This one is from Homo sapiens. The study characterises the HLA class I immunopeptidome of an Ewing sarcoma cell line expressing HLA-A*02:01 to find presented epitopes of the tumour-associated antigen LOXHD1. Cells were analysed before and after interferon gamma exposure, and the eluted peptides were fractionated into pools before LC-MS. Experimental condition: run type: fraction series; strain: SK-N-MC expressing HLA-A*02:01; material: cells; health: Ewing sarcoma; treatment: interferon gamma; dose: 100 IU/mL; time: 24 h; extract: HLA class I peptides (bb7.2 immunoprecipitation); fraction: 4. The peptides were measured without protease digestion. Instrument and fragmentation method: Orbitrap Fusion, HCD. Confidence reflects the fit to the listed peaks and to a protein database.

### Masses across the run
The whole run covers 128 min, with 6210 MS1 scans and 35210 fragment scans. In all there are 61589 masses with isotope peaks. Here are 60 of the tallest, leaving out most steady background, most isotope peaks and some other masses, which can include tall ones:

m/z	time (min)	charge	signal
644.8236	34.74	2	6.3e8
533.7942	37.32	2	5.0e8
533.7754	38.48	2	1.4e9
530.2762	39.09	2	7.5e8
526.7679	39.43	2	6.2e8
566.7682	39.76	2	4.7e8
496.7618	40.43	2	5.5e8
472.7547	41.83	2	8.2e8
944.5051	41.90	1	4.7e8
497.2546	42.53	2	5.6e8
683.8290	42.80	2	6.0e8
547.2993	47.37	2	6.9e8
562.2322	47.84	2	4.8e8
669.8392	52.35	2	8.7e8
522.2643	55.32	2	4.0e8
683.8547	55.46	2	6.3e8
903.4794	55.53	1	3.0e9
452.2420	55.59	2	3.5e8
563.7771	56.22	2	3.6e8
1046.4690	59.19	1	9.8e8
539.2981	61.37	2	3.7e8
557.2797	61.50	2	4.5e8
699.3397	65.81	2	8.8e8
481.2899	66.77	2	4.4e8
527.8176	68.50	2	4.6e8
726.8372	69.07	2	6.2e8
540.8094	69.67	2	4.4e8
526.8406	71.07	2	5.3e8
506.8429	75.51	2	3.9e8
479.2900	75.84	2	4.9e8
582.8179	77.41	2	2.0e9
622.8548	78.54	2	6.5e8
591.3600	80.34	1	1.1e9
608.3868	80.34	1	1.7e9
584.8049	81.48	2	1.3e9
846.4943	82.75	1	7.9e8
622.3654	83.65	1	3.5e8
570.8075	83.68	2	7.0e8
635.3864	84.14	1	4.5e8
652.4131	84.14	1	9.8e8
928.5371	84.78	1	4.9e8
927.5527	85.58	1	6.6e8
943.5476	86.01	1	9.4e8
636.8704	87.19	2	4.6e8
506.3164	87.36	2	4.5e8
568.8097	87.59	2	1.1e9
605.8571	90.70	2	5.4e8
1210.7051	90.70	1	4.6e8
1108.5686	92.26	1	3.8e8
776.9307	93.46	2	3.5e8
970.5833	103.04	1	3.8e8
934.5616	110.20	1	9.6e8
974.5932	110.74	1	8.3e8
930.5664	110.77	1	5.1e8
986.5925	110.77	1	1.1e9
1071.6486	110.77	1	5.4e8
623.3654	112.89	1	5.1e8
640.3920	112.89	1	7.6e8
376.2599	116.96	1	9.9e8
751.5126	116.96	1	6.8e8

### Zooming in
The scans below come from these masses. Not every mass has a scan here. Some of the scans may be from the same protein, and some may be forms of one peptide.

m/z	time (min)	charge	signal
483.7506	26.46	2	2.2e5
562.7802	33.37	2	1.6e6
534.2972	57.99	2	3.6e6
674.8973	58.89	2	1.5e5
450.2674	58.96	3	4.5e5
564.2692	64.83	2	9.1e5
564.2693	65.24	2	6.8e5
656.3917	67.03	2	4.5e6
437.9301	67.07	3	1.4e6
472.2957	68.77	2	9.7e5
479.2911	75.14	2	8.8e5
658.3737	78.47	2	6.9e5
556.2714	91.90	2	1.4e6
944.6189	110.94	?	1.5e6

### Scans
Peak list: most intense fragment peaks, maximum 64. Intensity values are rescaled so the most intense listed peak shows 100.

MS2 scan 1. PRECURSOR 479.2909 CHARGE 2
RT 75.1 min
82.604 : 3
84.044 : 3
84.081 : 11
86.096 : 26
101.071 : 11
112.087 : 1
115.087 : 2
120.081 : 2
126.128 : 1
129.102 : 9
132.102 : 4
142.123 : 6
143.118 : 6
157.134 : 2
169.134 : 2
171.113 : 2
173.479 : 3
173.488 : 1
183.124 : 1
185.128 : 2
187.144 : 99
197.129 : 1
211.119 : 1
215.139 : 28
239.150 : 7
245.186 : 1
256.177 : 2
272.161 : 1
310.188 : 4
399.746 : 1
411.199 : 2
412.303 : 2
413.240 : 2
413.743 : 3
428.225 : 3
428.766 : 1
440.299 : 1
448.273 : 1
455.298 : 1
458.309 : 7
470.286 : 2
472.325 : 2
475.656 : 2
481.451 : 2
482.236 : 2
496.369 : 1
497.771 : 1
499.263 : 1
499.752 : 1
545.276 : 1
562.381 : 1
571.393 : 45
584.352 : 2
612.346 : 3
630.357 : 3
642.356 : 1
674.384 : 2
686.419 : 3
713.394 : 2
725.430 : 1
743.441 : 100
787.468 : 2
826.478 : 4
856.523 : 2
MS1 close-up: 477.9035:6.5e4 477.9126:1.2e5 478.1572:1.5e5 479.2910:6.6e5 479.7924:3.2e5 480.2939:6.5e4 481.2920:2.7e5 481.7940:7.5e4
Proposed peptide: TIGDVRALL
How sure: 99%
What each peak is:
82.604 : 3 (unassigned)
84.044 : 3 (unassigned)
84.081 : 11 (unassigned)
86.096 : 26 (Imm-L/I)
101.071 : 11 (unassigned)
112.087 : 1 (Imm-R-NH3)
115.087 : 2 (unassigned)
120.081 : 2 (unassigned)
126.128 : 1 (unassigned)
129.102 : 9 (unassigned)
132.102 : 4 (y1)
142.123 : 6 (unassigned)
143.118 : 6 (internal IG-CO)
157.134 : 2 (internal AL-CO)
169.134 : 2 (unassigned)
171.113 : 2 (internal IG)
173.479 : 3 (unassigned)
173.488 : 1 (unassigned)
183.124 : 1 (unassigned)
185.128 : 2 (internal AL)
187.144 : 99 (a2)
197.129 : 1 (b2-H2O)
211.119 : 1 (unassigned)
215.139 : 28 (b2)
239.150 : 7 (unassigned)
245.186 : 1 (y2)
256.177 : 2 (internal VR)
272.161 : 1 (b3)
310.188 : 4 (unassigned)
399.746 : 1 (unassigned)
411.199 : 2 (unassigned)
412.303 : 2 (unassigned)
413.240 : 2 (unassigned)
413.743 : 3 (b8 2+)
428.225 : 3 (internal GDVR)
428.766 : 1 (y8 2+)
440.299 : 1 (internal VRAL)
448.273 : 1 (unassigned)
455.298 : 1 (y4-NH3)
458.309 : 7 (unassigned)
470.286 : 2 (precursor-H2O 2+)
472.325 : 2 (y4)
475.656 : 2 (unassigned)
481.451 : 2 (unassigned)
482.236 : 2 (unassigned)
496.369 : 1 (unassigned)
497.771 : 1 (unassigned)
499.263 : 1 (unassigned)
499.752 : 1 (unassigned)
545.276 : 1 (unassigned)
562.381 : 1 (unassigned)
571.393 : 45 (y5)
584.352 : 2 (unassigned)
612.346 : 3 (unassigned)
630.357 : 3 (unassigned)
642.356 : 1 (b6)
674.384 : 2 (unassigned)
686.419 : 3 (y6)
713.394 : 2 (b7)
725.430 : 1 (y7-H2O)
743.441 : 100 (y7)
787.468 : 2 (unassigned)
826.478 : 4 (b8)
856.523 : 2 (y8)

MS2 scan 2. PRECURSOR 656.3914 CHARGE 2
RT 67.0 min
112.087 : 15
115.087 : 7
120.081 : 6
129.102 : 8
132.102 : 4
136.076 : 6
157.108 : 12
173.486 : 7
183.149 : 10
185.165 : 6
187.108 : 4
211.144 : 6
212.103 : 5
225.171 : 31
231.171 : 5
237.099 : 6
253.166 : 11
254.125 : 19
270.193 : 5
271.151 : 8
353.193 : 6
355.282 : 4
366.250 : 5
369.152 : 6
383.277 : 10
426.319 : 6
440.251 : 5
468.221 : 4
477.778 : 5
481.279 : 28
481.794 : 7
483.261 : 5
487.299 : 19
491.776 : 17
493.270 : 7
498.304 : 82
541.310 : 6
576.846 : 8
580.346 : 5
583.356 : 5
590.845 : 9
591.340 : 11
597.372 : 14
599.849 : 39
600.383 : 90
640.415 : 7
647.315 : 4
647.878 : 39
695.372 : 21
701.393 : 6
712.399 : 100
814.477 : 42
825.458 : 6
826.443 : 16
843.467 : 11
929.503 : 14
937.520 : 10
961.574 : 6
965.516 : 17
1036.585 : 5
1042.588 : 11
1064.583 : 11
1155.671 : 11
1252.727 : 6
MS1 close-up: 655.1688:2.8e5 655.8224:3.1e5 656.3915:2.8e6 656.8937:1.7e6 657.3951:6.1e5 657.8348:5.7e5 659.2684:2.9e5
Proposed peptide: RLLDVDNRVVL
How sure: 99%
What each peak is:
112.087 : 15 (Imm-R-NH3)
115.087 : 7 (unassigned)
120.081 : 6 (unassigned)
129.102 : 8 (unassigned)
132.102 : 4 (y1)
136.076 : 6 (unassigned)
157.108 : 12 (unassigned)
173.486 : 7 (unassigned)
183.149 : 10 (unassigned)
185.165 : 6 (unassigned)
187.108 : 4 (unassigned)
211.144 : 6 (unassigned)
212.103 : 5 (unassigned)
225.171 : 31 (unassigned)
231.171 : 5 (y2)
237.099 : 6 (unassigned)
253.166 : 11 (b2-NH3)
254.125 : 19 (unassigned)
270.193 : 5 (b2)
271.151 : 8 (internal NR)
353.193 : 6 (unassigned)
355.282 : 4 (a3)
366.250 : 5 (b3-NH3)
369.152 : 6 (unassigned)
383.277 : 10 (b3)
426.319 : 6 (unassigned)
440.251 : 5 (unassigned)
468.221 : 4 (unassigned)
477.778 : 5 (unassigned)
481.279 : 28 (b4-NH3)
481.794 : 7 (unassigned)
483.261 : 5 (b8-NH3 2+)
487.299 : 19 (unassigned)
491.776 : 17 (b8 2+)
493.270 : 7 (unassigned)
498.304 : 82 (b4)
541.310 : 6 (b9 2+)
576.846 : 8 (unassigned)
580.346 : 5 (b5-NH3)
583.356 : 5 (y5-NH3)
590.845 : 9 (b10 2+)
591.340 : 11 (unassigned)
597.372 : 14 (b5)
599.849 : 39 (unassigned)
600.383 : 90 (y5)
640.415 : 7 (unassigned)
647.315 : 4 (unassigned)
647.878 : 39 (precursor-NH3 2+)
695.372 : 21 (b6-NH3)
701.393 : 6 (unassigned)
712.399 : 100 (b6)
814.477 : 42 (y7)
825.458 : 6 (unassigned)
826.443 : 16 (b7)
843.467 : 11 (unassigned)
929.503 : 14 (y8)
937.520 : 10 (unassigned)
961.574 : 6 (unassigned)
965.516 : 17 (b8-NH3)
1036.585 : 5 (unassigned)
1042.588 : 11 (y9)
1064.583 : 11 (b9-NH3)
1155.671 : 11 (y10)
1252.727 : 6 (unassigned)

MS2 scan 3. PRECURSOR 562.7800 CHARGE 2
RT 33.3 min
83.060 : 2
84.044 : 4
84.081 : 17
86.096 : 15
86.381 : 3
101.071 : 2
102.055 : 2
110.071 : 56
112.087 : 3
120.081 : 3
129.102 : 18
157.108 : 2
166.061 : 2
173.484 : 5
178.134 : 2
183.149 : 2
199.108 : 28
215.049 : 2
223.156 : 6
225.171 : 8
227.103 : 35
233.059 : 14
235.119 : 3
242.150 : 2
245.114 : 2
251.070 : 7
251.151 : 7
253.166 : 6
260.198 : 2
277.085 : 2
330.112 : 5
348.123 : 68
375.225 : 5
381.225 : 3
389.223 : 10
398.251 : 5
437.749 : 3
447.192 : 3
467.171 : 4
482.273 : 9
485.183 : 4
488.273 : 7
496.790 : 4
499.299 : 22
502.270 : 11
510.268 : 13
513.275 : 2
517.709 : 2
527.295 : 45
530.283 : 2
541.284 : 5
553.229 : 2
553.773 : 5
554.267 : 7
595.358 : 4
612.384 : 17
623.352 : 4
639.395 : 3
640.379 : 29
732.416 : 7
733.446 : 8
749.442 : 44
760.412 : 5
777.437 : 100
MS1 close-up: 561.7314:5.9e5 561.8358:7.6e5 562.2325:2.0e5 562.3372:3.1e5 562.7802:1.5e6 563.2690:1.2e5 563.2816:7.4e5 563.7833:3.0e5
Proposed peptide: RLQEIHPEC
How sure: 99%
What each peak is:
83.060 : 2 (unassigned)
84.044 : 4 (Imm-E-H2O)
84.081 : 17 (unassigned)
86.096 : 15 (Imm-L/I)
86.381 : 3 (unassigned)
101.071 : 2 (Imm-Q)
102.055 : 2 (Imm-E)
110.071 : 56 (Imm-H)
112.087 : 3 (Imm-R-NH3)
120.081 : 3 (unassigned)
129.102 : 18 (unassigned)
157.108 : 2 (unassigned)
166.061 : 2 (unassigned)
173.484 : 5 (unassigned)
178.134 : 2 (unassigned)
183.149 : 2 (unassigned)
199.108 : 28 (internal PE-CO)
215.049 : 2 (unassigned)
223.156 : 6 (internal IH-CO)
225.171 : 8 (unassigned)
227.103 : 35 (internal PE)
233.059 : 14 (y2-H2O)
235.119 : 3 (internal HP)
242.150 : 2 (internal LQ)
245.114 : 2 (unassigned)
251.070 : 7 (y2)
251.151 : 7 (internal IH)
253.166 : 6 (b2-NH3)
260.198 : 2 (unassigned)
277.085 : 2 (unassigned)
330.112 : 5 (y3-H2O)
348.123 : 68 (y3)
375.225 : 5 (unassigned)
381.225 : 3 (b3-NH3)
389.223 : 10 (b6 2+)
398.251 : 5 (b3)
437.749 : 3 (b7 2+)
447.192 : 3 (unassigned)
467.171 : 4 (y4-H2O)
482.273 : 9 (unassigned)
485.183 : 4 (y4)
488.273 : 7 (unassigned)
496.790 : 4 (unassigned)
499.299 : 22 (a4)
502.270 : 11 (b8 2+)
510.268 : 13 (b4-NH3)
513.275 : 2 (unassigned)
517.709 : 2 (unassigned)
527.295 : 45 (b4)
530.283 : 2 (unassigned)
541.284 : 5 (unassigned)
553.229 : 2 (unassigned)
553.773 : 5 (precursor-H2O 2+)
554.267 : 7 (precursor-NH3 2+)
595.358 : 4 (unassigned)
612.384 : 17 (a5)
623.352 : 4 (b5-NH3)
639.395 : 3 (unassigned)
640.379 : 29 (b5)
732.416 : 7 (unassigned)
733.446 : 8 (unassigned)
749.442 : 44 (a6)
760.412 : 5 (b6-NH3)
777.437 : 100 (b6)

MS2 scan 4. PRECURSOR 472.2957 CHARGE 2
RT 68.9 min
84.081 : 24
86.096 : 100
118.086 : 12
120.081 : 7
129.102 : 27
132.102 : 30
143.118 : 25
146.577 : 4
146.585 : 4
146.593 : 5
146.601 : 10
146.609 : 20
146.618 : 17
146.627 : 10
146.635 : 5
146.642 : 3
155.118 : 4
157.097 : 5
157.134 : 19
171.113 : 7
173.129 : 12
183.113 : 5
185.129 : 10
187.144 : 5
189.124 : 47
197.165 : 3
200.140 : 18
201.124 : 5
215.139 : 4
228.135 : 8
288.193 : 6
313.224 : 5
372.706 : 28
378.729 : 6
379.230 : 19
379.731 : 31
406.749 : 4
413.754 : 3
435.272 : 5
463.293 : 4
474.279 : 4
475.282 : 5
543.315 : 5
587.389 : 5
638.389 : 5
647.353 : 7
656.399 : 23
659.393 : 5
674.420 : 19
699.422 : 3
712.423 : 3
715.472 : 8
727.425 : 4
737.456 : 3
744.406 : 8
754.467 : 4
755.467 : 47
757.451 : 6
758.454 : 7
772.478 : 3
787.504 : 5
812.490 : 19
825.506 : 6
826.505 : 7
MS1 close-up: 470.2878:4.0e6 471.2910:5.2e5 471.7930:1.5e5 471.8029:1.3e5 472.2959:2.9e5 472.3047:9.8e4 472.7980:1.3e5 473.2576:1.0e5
Proposed peptide: KAIETLVGL
How sure: 95%
What each peak is:
84.081 : 24 (Imm-K-NH3)
86.096 : 100 (Imm-L/I)
118.086 : 12 (unassigned)
120.081 : 7 (unassigned)
129.102 : 27 (internal VG-CO)
132.102 : 30 (y1)
143.118 : 25 (unassigned)
146.577 : 4 (unassigned)
146.585 : 4 (unassigned)
146.593 : 5 (unassigned)
146.601 : 10 (unassigned)
146.609 : 20 (unassigned)
146.618 : 17 (unassigned)
146.627 : 10 (unassigned)
146.635 : 5 (unassigned)
146.642 : 3 (unassigned)
155.118 : 4 (unassigned)
157.097 : 5 (internal VG)
157.134 : 19 (internal AI-CO)
171.113 : 7 (y2-H2O)
173.129 : 12 (unassigned)
183.113 : 5 (b2-NH3)
185.129 : 10 (internal AI)
187.144 : 5 (internal TL-CO)
189.124 : 47 (y2)
197.165 : 3 (unassigned)
200.140 : 18 (b2)
201.124 : 5 (unassigned)
215.139 : 4 (internal TL)
228.135 : 8 (unassigned)
288.193 : 6 (y3)
313.224 : 5 (b3)
372.706 : 28 (unassigned)
378.729 : 6 (unassigned)
379.230 : 19 (unassigned)
379.731 : 31 (unassigned)
406.749 : 4 (b8 2+)
413.754 : 3 (unassigned)
435.272 : 5 (unassigned)
463.293 : 4 (precursor-H2O 2+)
474.279 : 4 (unassigned)
475.282 : 5 (unassigned)
543.315 : 5 (b5)
587.389 : 5 (unassigned)
638.389 : 5 (b6-H2O)
647.353 : 7 (unassigned)
656.399 : 23 (b6)
659.393 : 5 (unassigned)
674.420 : 19 (unassigned)
699.422 : 3 (unassigned)
712.423 : 3 (unassigned)
715.472 : 8 (unassigned)
727.425 : 4 (unassigned)
737.456 : 3 (b7-H2O)
744.406 : 8 (unassigned)
754.467 : 4 (unassigned)
755.467 : 47 (b7)
757.451 : 6 (unassigned)
758.454 : 7 (unassigned)
772.478 : 3 (unassigned)
787.504 : 5 (unassigned)
812.490 : 19 (b8)
825.506 : 6 (unassigned)
826.505 : 7 (unassigned)

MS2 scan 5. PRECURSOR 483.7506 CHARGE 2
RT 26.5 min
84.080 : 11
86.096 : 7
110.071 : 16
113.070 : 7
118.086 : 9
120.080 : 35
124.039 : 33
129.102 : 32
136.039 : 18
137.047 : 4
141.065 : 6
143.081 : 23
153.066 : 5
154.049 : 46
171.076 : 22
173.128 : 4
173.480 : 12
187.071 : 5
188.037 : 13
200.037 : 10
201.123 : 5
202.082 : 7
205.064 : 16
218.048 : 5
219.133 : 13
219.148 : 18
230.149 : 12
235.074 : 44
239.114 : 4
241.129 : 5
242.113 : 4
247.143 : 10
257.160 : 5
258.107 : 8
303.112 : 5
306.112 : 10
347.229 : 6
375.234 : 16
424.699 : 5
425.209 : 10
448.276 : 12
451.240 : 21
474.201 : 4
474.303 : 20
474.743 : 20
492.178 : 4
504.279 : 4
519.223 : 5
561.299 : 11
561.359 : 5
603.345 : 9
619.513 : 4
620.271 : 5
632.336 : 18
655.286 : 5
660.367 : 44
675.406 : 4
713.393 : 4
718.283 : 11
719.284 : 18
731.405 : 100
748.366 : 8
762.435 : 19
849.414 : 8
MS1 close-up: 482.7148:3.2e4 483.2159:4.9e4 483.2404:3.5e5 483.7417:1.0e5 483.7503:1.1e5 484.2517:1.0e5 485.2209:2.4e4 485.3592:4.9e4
Proposed peptide: GM[Oxidation]SNITKTV
How sure: 99%
What each peak is:
84.080 : 11 (Imm-K-NH3)
86.096 : 7 (Imm-L/I)
110.071 : 16 (unassigned)
113.070 : 7 (unassigned)
118.086 : 9 (y1)
120.080 : 35 (unassigned)
124.039 : 33 (unassigned)
129.102 : 32 (unassigned)
136.039 : 18 (unassigned)
137.047 : 4 (unassigned)
141.065 : 6 (b2-CH4SO)
143.081 : 23 (unassigned)
153.066 : 5 (unassigned)
154.049 : 46 (unassigned)
171.076 : 22 (unassigned)
173.128 : 4 (unassigned)
173.480 : 12 (unassigned)
187.071 : 5 (unassigned)
188.037 : 13 (unassigned)
200.037 : 10 (unassigned)
201.123 : 5 (y2-H2O)
202.082 : 7 (unassigned)
205.064 : 16 (b2)
218.048 : 5 (unassigned)
219.133 : 13 (y2)
219.148 : 18 (unassigned)
230.149 : 12 (unassigned)
235.074 : 44 (unassigned)
239.114 : 4 (unassigned)
241.129 : 5 (unassigned)
242.113 : 4 (unassigned)
247.143 : 10 (unassigned)
257.160 : 5 (unassigned)
258.107 : 8 (unassigned)
303.112 : 5 (unassigned)
306.112 : 10 (unassigned)
347.229 : 6 (y3)
375.234 : 16 (unassigned)
424.699 : 5 (unassigned)
425.209 : 10 (b8 2+)
448.276 : 12 (y4)
451.240 : 21 (unassigned)
474.201 : 4 (unassigned)
474.303 : 20 (unassigned)
474.743 : 20 (precursor-H2O 2+)
492.178 : 4 (unassigned)
504.279 : 4 (unassigned)
519.223 : 5 (b5)
561.299 : 11 (unassigned)
561.359 : 5 (y5)
603.345 : 9 (unassigned)
619.513 : 4 (unassigned)
620.271 : 5 (b6)
632.336 : 18 (unassigned)
655.286 : 5 (unassigned)
660.367 : 44 (unassigned)
675.406 : 4 (y6)
713.393 : 4 (unassigned)
718.283 : 11 (unassigned)
719.284 : 18 (unassigned)
731.405 : 100 (unassigned)
748.366 : 8 (b7)
762.435 : 19 (y7)
849.414 : 8 (b8)
Probable co-eluting peptide: SM[Oxidation]AGEVTRV (2+, m/z 483.24): b2 235.074, b3 306.112, y3 375.234, y4 474.303, b5 492.178, y5 603.345, y6 660.367, y7 731.405

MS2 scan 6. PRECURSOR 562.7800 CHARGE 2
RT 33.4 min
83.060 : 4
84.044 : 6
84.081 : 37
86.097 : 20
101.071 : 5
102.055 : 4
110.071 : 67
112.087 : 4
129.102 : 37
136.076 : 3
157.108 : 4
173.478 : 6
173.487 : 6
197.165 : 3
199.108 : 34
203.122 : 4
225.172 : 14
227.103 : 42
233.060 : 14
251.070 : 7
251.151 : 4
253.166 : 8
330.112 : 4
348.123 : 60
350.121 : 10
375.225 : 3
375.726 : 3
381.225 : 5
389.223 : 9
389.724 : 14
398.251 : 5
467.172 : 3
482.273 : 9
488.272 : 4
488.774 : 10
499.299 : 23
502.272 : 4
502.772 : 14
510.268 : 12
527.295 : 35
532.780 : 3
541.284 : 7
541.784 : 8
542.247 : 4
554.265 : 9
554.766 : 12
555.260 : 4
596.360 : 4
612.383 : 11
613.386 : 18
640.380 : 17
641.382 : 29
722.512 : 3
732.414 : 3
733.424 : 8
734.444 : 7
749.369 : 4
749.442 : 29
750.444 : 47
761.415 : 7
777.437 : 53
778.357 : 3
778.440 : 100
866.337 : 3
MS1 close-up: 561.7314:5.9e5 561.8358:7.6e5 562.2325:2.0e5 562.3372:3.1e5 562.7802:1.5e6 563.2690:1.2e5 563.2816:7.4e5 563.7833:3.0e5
The same precursor as scan 3 and at about the same time. The peaks in common include that scan's b3, b4, b5, b6, b6 2+, b8 2+, y2 and y3.
Proposed peptide: RLQEIHPEC
How sure: 99%
What each peak is:
83.060 : 4 (unassigned)
84.044 : 6 (Imm-E-H2O)
84.081 : 37 (unassigned)
86.097 : 20 (Imm-L/I)
101.071 : 5 (Imm-Q)
102.055 : 4 (Imm-E)
110.071 : 67 (Imm-H)
112.087 : 4 (Imm-R-NH3)
129.102 : 37 (unassigned)
136.076 : 3 (unassigned)
157.108 : 4 (unassigned)
173.478 : 6 (unassigned)
173.487 : 6 (unassigned)
197.165 : 3 (unassigned)
199.108 : 34 (unassigned)
203.122 : 4 (unassigned)
225.172 : 14 (unassigned)
227.103 : 42 (unassigned)
233.060 : 14 (y2-H2O)
251.070 : 7 (y2)
251.151 : 4 (unassigned)
253.166 : 8 (b2-NH3)
330.112 : 4 (y3-H2O)
348.123 : 60 (y3)
350.121 : 10 (unassigned)
375.225 : 3 (unassigned)
375.726 : 3 (unassigned)
381.225 : 5 (b3-NH3)
389.223 : 9 (b6 2+)
389.724 : 14 (unassigned)
398.251 : 5 (b3)
467.172 : 3 (y4-H2O)
482.273 : 9 (unassigned)
488.272 : 4 (unassigned)
488.774 : 10 (unassigned)
499.299 : 23 (a4)
502.272 : 4 (b8 2+)
502.772 : 14 (unassigned)
510.268 : 12 (b4-NH3)
527.295 : 35 (b4)
532.780 : 3 (unassigned)
541.284 : 7 (unassigned)
541.784 : 8 (unassigned)
542.247 : 4 (unassigned)
554.265 : 9 (precursor-NH3 2+)
554.766 : 12 (precursor-NH3 2+ iso1)
555.260 : 4 (unassigned)
596.360 : 4 (unassigned)
612.383 : 11 (a5)
613.386 : 18 (unassigned)
640.380 : 17 (b5)
641.382 : 29 (unassigned)
722.512 : 3 (unassigned)
732.414 : 3 (unassigned)
733.424 : 8 (unassigned)
734.444 : 7 (unassigned)
749.369 : 4 (unassigned)
749.442 : 29 (a6)
750.444 : 47 (unassigned)
761.415 : 7 (unassigned)
777.437 : 53 (b6)
778.357 : 3 (unassigned)
778.440 : 100 (unassigned)
866.337 : 3 (unassigned)

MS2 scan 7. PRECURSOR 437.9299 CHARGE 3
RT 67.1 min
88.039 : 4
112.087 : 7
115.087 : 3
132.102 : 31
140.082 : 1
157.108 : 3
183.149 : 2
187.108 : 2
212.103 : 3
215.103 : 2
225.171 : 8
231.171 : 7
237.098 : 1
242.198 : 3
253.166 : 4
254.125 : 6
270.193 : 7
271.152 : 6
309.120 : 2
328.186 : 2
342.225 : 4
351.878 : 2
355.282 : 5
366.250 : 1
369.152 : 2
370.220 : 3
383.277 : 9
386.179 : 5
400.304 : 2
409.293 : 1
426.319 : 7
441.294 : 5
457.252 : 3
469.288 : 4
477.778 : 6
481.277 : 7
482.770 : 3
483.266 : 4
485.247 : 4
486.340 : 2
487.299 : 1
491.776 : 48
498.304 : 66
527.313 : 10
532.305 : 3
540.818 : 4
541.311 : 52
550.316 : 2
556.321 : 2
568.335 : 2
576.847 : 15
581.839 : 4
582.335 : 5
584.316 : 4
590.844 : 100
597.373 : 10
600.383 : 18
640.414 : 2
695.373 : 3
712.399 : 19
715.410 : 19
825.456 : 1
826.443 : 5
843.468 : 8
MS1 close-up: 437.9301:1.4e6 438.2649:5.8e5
Same neutral mass as scan 2, in a different charge state and at about the same time. The peaks in common include scan 2's b6, b7, b8 2+, b9 2+, b10 2+, y1, y2 and y5.
Proposed peptide: RLLDVDNRVVL
How sure: 99%
What each peak is:
88.039 : 4 (Imm-D)
112.087 : 7 (Imm-R-NH3)
115.087 : 3 (unassigned)
132.102 : 31 (y1)
140.082 : 1 (unassigned)
157.108 : 3 (unassigned)
183.149 : 2 (unassigned)
187.108 : 2 (internal DV-CO)
212.103 : 3 (unassigned)
215.103 : 2 (internal DV)
225.171 : 8 (unassigned)
231.171 : 7 (y2)
237.098 : 1 (unassigned)
242.198 : 3 (a2)
253.166 : 4 (b2-NH3)
254.125 : 6 (unassigned)
270.193 : 7 (b2)
271.152 : 6 (internal NR)
309.120 : 2 (unassigned)
328.186 : 2 (internal LDV)
342.225 : 4 (unassigned)
351.878 : 2 (unassigned)
355.282 : 5 (a3)
366.250 : 1 (b3-NH3)
369.152 : 2 (unassigned)
370.220 : 3 (internal NRV)
383.277 : 9 (b3)
386.179 : 5 (internal DNR)
400.304 : 2 (unassigned)
409.293 : 1 (unassigned)
426.319 : 7 (unassigned)
441.294 : 5 (unassigned)
457.252 : 3 (unassigned)
469.288 : 4 (internal NRVV)
477.778 : 6 (unassigned)
481.277 : 7 (b4-NH3)
482.770 : 3 (b8-H2O 2+)
483.266 : 4 (b8-NH3 2+)
485.247 : 4 (internal VDNR)
486.340 : 2 (y4)
487.299 : 1 (unassigned)
491.776 : 48 (b8 2+)
498.304 : 66 (b4)
527.313 : 10 (unassigned)
532.305 : 3 (b9-H2O 2+)
540.818 : 4 (unassigned)
541.311 : 52 (b9 2+)
550.316 : 2 (unassigned)
556.321 : 2 (unassigned)
568.335 : 2 (unassigned)
576.847 : 15 (unassigned)
581.839 : 4 (b10-H2O 2+)
582.335 : 5 (b10-NH3 2+)
584.316 : 4 (unassigned)
590.844 : 100 (b10 2+)
597.373 : 10 (b5)
600.383 : 18 (y5)
640.414 : 2 (unassigned)
695.373 : 3 (b6-NH3)
712.399 : 19 (b6)
715.410 : 19 (y6)
825.456 : 1 (unassigned)
826.443 : 5 (b7)
843.468 : 8 (unassigned)

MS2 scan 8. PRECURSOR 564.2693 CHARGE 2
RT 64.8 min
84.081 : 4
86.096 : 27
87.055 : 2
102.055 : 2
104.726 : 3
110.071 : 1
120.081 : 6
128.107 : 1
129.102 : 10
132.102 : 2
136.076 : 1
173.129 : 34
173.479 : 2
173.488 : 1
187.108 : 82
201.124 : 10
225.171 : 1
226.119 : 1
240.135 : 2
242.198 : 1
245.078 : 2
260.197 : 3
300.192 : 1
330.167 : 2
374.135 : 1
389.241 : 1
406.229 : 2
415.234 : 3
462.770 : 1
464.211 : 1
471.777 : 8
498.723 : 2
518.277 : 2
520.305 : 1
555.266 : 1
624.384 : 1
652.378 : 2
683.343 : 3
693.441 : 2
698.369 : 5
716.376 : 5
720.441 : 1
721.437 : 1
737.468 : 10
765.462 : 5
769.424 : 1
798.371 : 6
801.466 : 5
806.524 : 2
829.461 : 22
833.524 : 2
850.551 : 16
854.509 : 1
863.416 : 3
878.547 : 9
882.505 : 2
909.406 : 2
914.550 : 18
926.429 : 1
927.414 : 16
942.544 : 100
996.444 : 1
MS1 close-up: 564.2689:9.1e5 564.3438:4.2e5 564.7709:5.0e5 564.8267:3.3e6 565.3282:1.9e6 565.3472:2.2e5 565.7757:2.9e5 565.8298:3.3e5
Proposed peptide: SLEDFM[Oxidation]EKL
How sure: 99%
What each peak is:
84.081 : 4 (Imm-K-NH3)
86.096 : 27 (Imm-L/I)
87.055 : 2 (unassigned)
102.055 : 2 (Imm-E)
104.726 : 3 (unassigned)
110.071 : 1 (unassigned)
120.081 : 6 (Imm-F)
128.107 : 1 (unassigned)
129.102 : 10 (unassigned)
132.102 : 2 (y1)
136.076 : 1 (unassigned)
173.129 : 34 (a2)
173.479 : 2 (unassigned)
173.488 : 1 (unassigned)
187.108 : 82 (unassigned)
201.124 : 10 (b2)
225.171 : 1 (unassigned)
226.119 : 1 (unassigned)
240.135 : 2 (unassigned)
242.198 : 1 (unassigned)
245.078 : 2 (unassigned)
260.197 : 3 (y2)
300.192 : 1 (unassigned)
330.167 : 2 (b3)
374.135 : 1 (unassigned)
389.241 : 1 (y3)
406.229 : 2 (unassigned)
415.234 : 3 (unassigned)
462.770 : 1 (unassigned)
464.211 : 1 (y7 2+)
471.777 : 8 (unassigned)
498.723 : 2 (b8 2+)
518.277 : 2 (unassigned)
520.305 : 1 (unassigned)
555.266 : 1 (precursor-H2O 2+)
624.384 : 1 (unassigned)
652.378 : 2 (unassigned)
683.343 : 3 (y5)
693.441 : 2 (unassigned)
698.369 : 5 (unassigned)
716.376 : 5 (unassigned)
720.441 : 1 (unassigned)
721.437 : 1 (unassigned)
737.468 : 10 (unassigned)
765.462 : 5 (unassigned)
769.424 : 1 (unassigned)
798.371 : 6 (y6)
801.466 : 5 (unassigned)
806.524 : 2 (unassigned)
829.461 : 22 (unassigned)
833.524 : 2 (unassigned)
850.551 : 16 (unassigned)
854.509 : 1 (unassigned)
863.416 : 3 (y7-CH4SO)
878.547 : 9 (unassigned)
882.505 : 2 (unassigned)
909.406 : 2 (y7-H2O)
914.550 : 18 (unassigned)
926.429 : 1 (unassigned)
927.414 : 16 (y7)
942.544 : 100 (unassigned)
996.444 : 1 (b8)

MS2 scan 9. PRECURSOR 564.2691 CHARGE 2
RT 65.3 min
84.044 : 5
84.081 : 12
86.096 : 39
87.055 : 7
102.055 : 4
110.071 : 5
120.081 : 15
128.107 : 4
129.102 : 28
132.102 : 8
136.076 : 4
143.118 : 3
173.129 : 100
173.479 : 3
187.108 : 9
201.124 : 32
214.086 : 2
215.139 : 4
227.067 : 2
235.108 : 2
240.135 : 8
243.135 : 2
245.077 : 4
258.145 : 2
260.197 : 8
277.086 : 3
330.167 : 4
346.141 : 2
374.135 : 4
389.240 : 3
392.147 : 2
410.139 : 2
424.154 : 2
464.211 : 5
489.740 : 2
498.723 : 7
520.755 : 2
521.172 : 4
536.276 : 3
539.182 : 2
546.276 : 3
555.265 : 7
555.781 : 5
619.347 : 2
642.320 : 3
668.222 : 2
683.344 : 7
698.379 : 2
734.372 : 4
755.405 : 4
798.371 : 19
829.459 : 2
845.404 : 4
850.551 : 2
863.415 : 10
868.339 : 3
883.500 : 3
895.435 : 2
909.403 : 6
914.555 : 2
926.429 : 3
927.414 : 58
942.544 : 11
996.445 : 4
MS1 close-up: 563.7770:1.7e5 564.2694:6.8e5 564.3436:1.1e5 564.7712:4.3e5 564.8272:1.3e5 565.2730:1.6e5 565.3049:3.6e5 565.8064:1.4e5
The same precursor as scan 8 and at about the same time. Recurring here: that scan's b8 2+, y1, y2, y3, y5, y6, y7 and y7 2+.
Proposed peptide: SLEDFM[Oxidation]EKL
How sure: 99%
What each peak is:
84.044 : 5 (Imm-E-H2O)
84.081 : 12 (Imm-K-NH3)
86.096 : 39 (Imm-L/I)
87.055 : 7 (unassigned)
102.055 : 4 (Imm-E)
110.071 : 5 (unassigned)
120.081 : 15 (Imm-F)
128.107 : 4 (unassigned)
129.102 : 28 (unassigned)
132.102 : 8 (y1)
136.076 : 4 (unassigned)
143.118 : 3 (unassigned)
173.129 : 100 (a2)
173.479 : 3 (unassigned)
187.108 : 9 (unassigned)
201.124 : 32 (b2)
214.086 : 2 (unassigned)
215.139 : 4 (internal LE-CO)
227.067 : 2 (internal ED-H2O)
235.108 : 2 (unassigned)
240.135 : 8 (internal EK-H2O)
243.135 : 2 (internal LE)
245.077 : 4 (internal ED)
258.145 : 2 (internal EK)
260.197 : 8 (y2)
277.086 : 3 (internal M[Oxidation]E)
330.167 : 4 (b3)
346.141 : 2 (unassigned)
374.135 : 4 (internal EDF-H2O)
389.240 : 3 (y3)
392.147 : 2 (internal EDF)
410.139 : 2 (internal DFM[Oxidation])
424.154 : 2 (internal FM[Oxidation]E)
464.211 : 5 (y7 2+)
489.740 : 2 (unassigned)
498.723 : 7 (b8 2+)
520.755 : 2 (y8 2+)
521.172 : 4 (unassigned)
536.276 : 3 (y4)
539.182 : 2 (internal EDFM[Oxidation])
546.276 : 3 (unassigned)
555.265 : 7 (precursor-H2O 2+)
555.781 : 5 (unassigned)
619.347 : 2 (y5-CH4SO)
642.320 : 3 (unassigned)
668.222 : 2 (unassigned)
683.344 : 7 (y5)
698.379 : 2 (unassigned)
734.372 : 4 (y6-CH4SO)
755.405 : 4 (unassigned)
798.371 : 19 (y6)
829.459 : 2 (unassigned)
845.404 : 4 (unassigned)
850.551 : 2 (unassigned)
863.415 : 10 (y7-CH4SO)
868.339 : 3 (b7)
883.500 : 3 (unassigned)
895.435 : 2 (unassigned)
909.403 : 6 (y7-H2O)
914.555 : 2 (unassigned)
926.429 : 3 (unassigned)
927.414 : 58 (y7)
942.544 : 11 (unassigned)
996.445 : 4 (b8)

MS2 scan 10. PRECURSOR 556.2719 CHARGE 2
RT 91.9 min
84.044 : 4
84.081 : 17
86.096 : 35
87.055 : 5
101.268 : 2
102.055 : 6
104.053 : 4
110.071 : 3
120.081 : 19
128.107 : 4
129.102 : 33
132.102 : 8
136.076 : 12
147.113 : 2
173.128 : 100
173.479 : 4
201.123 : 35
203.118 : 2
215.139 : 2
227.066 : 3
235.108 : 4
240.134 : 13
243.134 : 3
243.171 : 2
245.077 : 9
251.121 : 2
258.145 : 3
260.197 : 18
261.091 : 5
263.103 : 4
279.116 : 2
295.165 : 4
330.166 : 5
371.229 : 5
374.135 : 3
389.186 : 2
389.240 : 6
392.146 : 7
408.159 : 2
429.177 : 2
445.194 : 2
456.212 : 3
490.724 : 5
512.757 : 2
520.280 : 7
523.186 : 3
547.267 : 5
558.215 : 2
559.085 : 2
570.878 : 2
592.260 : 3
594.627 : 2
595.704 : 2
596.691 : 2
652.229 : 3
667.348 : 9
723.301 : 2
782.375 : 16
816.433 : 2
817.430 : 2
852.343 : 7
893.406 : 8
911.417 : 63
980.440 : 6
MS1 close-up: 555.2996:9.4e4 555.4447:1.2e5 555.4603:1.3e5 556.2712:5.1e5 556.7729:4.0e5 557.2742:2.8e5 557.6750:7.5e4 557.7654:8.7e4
Against scan 9, the neutral mass is about 15.99 Da lighter. Recurring here: scan 9's b2, b3, y1, y2 and y3. Shifted by that mass, divided by the ion's charge: scan 9's b7 to 852.343, b8 to 980.440, b8 2+ to 490.724, y4 to 520.280, y5 to 667.348.
Proposed peptide: SLEDFMEKL
How sure: 99%
What each peak is:
84.044 : 4 (Imm-E-H2O)
84.081 : 17 (Imm-K-NH3)
86.096 : 35 (Imm-L/I)
87.055 : 5 (unassigned)
101.268 : 2 (unassigned)
102.055 : 6 (Imm-E)
104.053 : 4 (Imm-M)
110.071 : 3 (unassigned)
120.081 : 19 (Imm-F)
128.107 : 4 (unassigned)
129.102 : 33 (unassigned)
132.102 : 8 (y1)
136.076 : 12 (unassigned)
147.113 : 2 (unassigned)
173.128 : 100 (a2)
173.479 : 4 (unassigned)
201.123 : 35 (b2)
203.118 : 2 (unassigned)
215.139 : 2 (internal LE-CO)
227.066 : 3 (internal ED-H2O)
235.108 : 4 (internal DF-CO)
240.134 : 13 (internal EK-H2O)
243.134 : 3 (internal LE)
243.171 : 2 (y2-NH3)
245.077 : 9 (internal ED)
251.121 : 2 (internal FM-CO)
258.145 : 3 (internal EK)
260.197 : 18 (y2)
261.091 : 5 (internal ME)
263.103 : 4 (internal DF)
279.116 : 2 (internal FM)
295.165 : 4 (unassigned)
330.166 : 5 (b3)
371.229 : 5 (y3-H2O)
374.135 : 3 (internal EDF-H2O)
389.186 : 2 (internal MEK)
389.240 : 6 (y3)
392.146 : 7 (internal EDF)
408.159 : 2 (internal FME)
429.177 : 2 (unassigned)
445.194 : 2 (b4)
456.212 : 3 (y7 2+)
490.724 : 5 (b8 2+)
512.757 : 2 (y8 2+)
520.280 : 7 (y4)
523.186 : 3 (internal EDFM)
547.267 : 5 (precursor-H2O 2+)
558.215 : 2 (unassigned)
559.085 : 2 (unassigned)
570.878 : 2 (unassigned)
592.260 : 3 (b5)
594.627 : 2 (unassigned)
595.704 : 2 (unassigned)
596.691 : 2 (unassigned)
652.229 : 3 (unassigned)
667.348 : 9 (y5)
723.301 : 2 (b6)
782.375 : 16 (y6)
816.433 : 2 (unassigned)
817.430 : 2 (unassigned)
852.343 : 7 (b7)
893.406 : 8 (y7-H2O)
911.417 : 63 (y7)
980.440 : 6 (b8)

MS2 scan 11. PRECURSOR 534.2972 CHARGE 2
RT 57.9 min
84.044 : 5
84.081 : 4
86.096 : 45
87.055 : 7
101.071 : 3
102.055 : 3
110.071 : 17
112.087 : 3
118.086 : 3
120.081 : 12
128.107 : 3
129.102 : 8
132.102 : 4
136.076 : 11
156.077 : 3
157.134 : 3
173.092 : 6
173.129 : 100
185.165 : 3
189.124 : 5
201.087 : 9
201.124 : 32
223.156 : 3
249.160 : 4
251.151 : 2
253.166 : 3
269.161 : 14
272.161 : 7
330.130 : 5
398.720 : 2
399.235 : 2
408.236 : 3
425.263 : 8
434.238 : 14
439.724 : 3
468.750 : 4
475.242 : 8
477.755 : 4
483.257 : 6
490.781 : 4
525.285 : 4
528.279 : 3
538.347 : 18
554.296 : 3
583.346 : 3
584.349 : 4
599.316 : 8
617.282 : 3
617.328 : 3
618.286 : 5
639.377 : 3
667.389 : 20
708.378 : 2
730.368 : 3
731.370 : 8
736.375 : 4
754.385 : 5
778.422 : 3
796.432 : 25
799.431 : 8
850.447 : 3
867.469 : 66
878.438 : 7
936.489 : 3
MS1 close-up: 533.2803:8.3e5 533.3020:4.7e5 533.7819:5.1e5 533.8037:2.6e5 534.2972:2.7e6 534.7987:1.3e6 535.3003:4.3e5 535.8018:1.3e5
Proposed peptide: SLAEELRHI
How sure: 99%
What each peak is:
84.044 : 5 (Imm-E-H2O)
84.081 : 4 (unassigned)
86.096 : 45 (Imm-L/I)
87.055 : 7 (unassigned)
101.071 : 3 (unassigned)
102.055 : 3 (Imm-E)
110.071 : 17 (Imm-H)
112.087 : 3 (Imm-R-NH3)
118.086 : 3 (unassigned)
120.081 : 12 (unassigned)
128.107 : 3 (unassigned)
129.102 : 8 (unassigned)
132.102 : 4 (y1)
136.076 : 11 (unassigned)
156.077 : 3 (unassigned)
157.134 : 3 (unassigned)
173.092 : 6 (internal AE-CO)
173.129 : 100 (a2)
185.165 : 3 (unassigned)
189.124 : 5 (unassigned)
201.087 : 9 (internal AE)
201.124 : 32 (b2)
223.156 : 3 (unassigned)
249.160 : 4 (unassigned)
251.151 : 2 (y2-H2O)
253.166 : 3 (unassigned)
269.161 : 14 (y2)
272.161 : 7 (b3)
330.130 : 5 (internal AEE)
398.720 : 2 (y6 2+)
399.235 : 2 (internal ELR)
408.236 : 3 (y3-NH3)
425.263 : 8 (y3)
434.238 : 14 (y7 2+)
439.724 : 3 (unassigned)
468.750 : 4 (b8 2+)
475.242 : 8 (unassigned)
477.755 : 4 (unassigned)
483.257 : 6 (unassigned)
490.781 : 4 (y8 2+)
525.285 : 4 (unassigned)
528.279 : 3 (internal EELR)
538.347 : 18 (y4)
554.296 : 3 (unassigned)
583.346 : 3 (unassigned)
584.349 : 4 (unassigned)
599.316 : 8 (unassigned)
617.282 : 3 (unassigned)
617.328 : 3 (unassigned)
618.286 : 5 (unassigned)
639.377 : 3 (unassigned)
667.389 : 20 (y5)
708.378 : 2 (unassigned)
730.368 : 3 (unassigned)
731.370 : 8 (unassigned)
736.375 : 4 (unassigned)
754.385 : 5 (unassigned)
778.422 : 3 (y6-H2O)
796.432 : 25 (y6)
799.431 : 8 (b7)
850.447 : 3 (y7-NH3)
867.469 : 66 (y7)
878.438 : 7 (unassigned)
936.489 : 3 (b8)

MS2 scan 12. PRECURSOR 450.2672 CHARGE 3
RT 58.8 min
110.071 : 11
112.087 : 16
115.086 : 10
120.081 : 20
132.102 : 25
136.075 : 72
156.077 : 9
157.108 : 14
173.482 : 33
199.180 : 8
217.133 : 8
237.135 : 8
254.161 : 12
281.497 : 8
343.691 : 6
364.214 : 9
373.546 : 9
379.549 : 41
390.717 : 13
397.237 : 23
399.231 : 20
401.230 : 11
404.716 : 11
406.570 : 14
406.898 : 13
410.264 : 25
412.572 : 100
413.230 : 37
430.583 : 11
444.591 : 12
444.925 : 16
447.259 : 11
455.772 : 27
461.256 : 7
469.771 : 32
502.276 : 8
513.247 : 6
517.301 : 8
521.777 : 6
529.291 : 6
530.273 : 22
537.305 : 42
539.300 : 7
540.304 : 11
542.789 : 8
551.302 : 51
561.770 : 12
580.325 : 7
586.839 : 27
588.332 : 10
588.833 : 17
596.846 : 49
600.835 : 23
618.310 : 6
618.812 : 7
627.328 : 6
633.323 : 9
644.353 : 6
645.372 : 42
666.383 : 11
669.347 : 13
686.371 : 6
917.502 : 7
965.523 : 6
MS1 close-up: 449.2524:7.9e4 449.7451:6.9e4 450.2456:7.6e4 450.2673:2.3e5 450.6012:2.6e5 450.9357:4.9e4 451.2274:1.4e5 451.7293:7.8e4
Proposed peptide: RPFERRLYVL
How sure: 90%
What each peak is:
110.071 : 11 (unassigned)
112.087 : 16 (Imm-R-NH3)
115.086 : 10 (unassigned)
120.081 : 20 (Imm-F)
132.102 : 25 (y1)
136.075 : 72 (Imm-Y)
156.077 : 9 (unassigned)
157.108 : 14 (unassigned)
173.482 : 33 (unassigned)
199.180 : 8 (unassigned)
217.133 : 8 (unassigned)
237.135 : 8 (b2-NH3)
254.161 : 12 (b2)
281.497 : 8 (unassigned)
343.691 : 6 (b5 2+)
364.214 : 9 (unassigned)
373.546 : 9 (unassigned)
379.549 : 41 (unassigned)
390.717 : 13 (unassigned)
397.237 : 23 (unassigned)
399.231 : 20 (unassigned)
401.230 : 11 (b3)
404.716 : 11 (unassigned)
406.570 : 14 (unassigned)
406.898 : 13 (unassigned)
410.264 : 25 (y6 2+)
412.572 : 100 (unassigned)
413.230 : 37 (b6-NH3 2+)
430.583 : 11 (unassigned)
444.591 : 12 (precursor-NH3 3+)
444.925 : 16 (precursor-NH3 3+ iso1)
447.259 : 11 (unassigned)
455.772 : 27 (unassigned)
461.256 : 7 (unassigned)
469.771 : 32 (b7-NH3 2+)
502.276 : 8 (a4)
513.247 : 6 (b4-NH3)
517.301 : 8 (unassigned)
521.777 : 6 (unassigned)
529.291 : 6 (unassigned)
530.273 : 22 (b4)
537.305 : 42 (unassigned)
539.300 : 7 (unassigned)
540.304 : 11 (unassigned)
542.789 : 8 (unassigned)
551.302 : 51 (b8-NH3 2+)
561.770 : 12 (unassigned)
580.325 : 7 (unassigned)
586.839 : 27 (unassigned)
588.332 : 10 (y9-NH3 2+)
588.833 : 17 (unassigned)
596.846 : 49 (y9 2+)
600.835 : 23 (b9-NH3 2+)
618.310 : 6 (unassigned)
618.812 : 7 (unassigned)
627.328 : 6 (unassigned)
633.323 : 9 (unassigned)
644.353 : 6 (unassigned)
645.372 : 42 (unassigned)
666.383 : 11 (unassigned)
669.347 : 13 (b5-NH3)
686.371 : 6 (b5)
917.502 : 7 (unassigned)
965.523 : 6 (unassigned)

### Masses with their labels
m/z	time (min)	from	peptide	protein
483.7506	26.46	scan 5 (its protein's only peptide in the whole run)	GM[Oxidation]SNITKTV	PAPOLG (rests on one peptide)
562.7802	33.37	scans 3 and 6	RLQEIHPEC	GTF3C1
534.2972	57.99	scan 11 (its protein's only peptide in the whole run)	SLAEELRHI	STING1 (rests on one peptide)
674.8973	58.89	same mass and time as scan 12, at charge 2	RPFERRLYVL	GTF3C1
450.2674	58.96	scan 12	RPFERRLYVL	GTF3C1
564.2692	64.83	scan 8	SLEDFM[Oxidation]EKL	POFUT1
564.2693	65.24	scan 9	SLEDFM[Oxidation]EKL	POFUT1
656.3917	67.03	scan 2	RLLDVDNRVVL	MT-CO2
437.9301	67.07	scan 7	RLLDVDNRVVL	MT-CO2
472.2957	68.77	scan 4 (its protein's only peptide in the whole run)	KAIETLVGL	ODAD2 (rests on one peptide)
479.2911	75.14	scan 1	TIGDVRALL	UBXN11
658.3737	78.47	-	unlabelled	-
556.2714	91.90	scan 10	SLEDFMEKL	POFUT1
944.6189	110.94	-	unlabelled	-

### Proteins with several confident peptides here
- Scans 3, 6 and 12: 2 peptides of General transcription factor 3C polypeptide 1 (GTF3C1, Q12789). These scans cover residues 309-317 and 1019-1028 of its 2109 residues.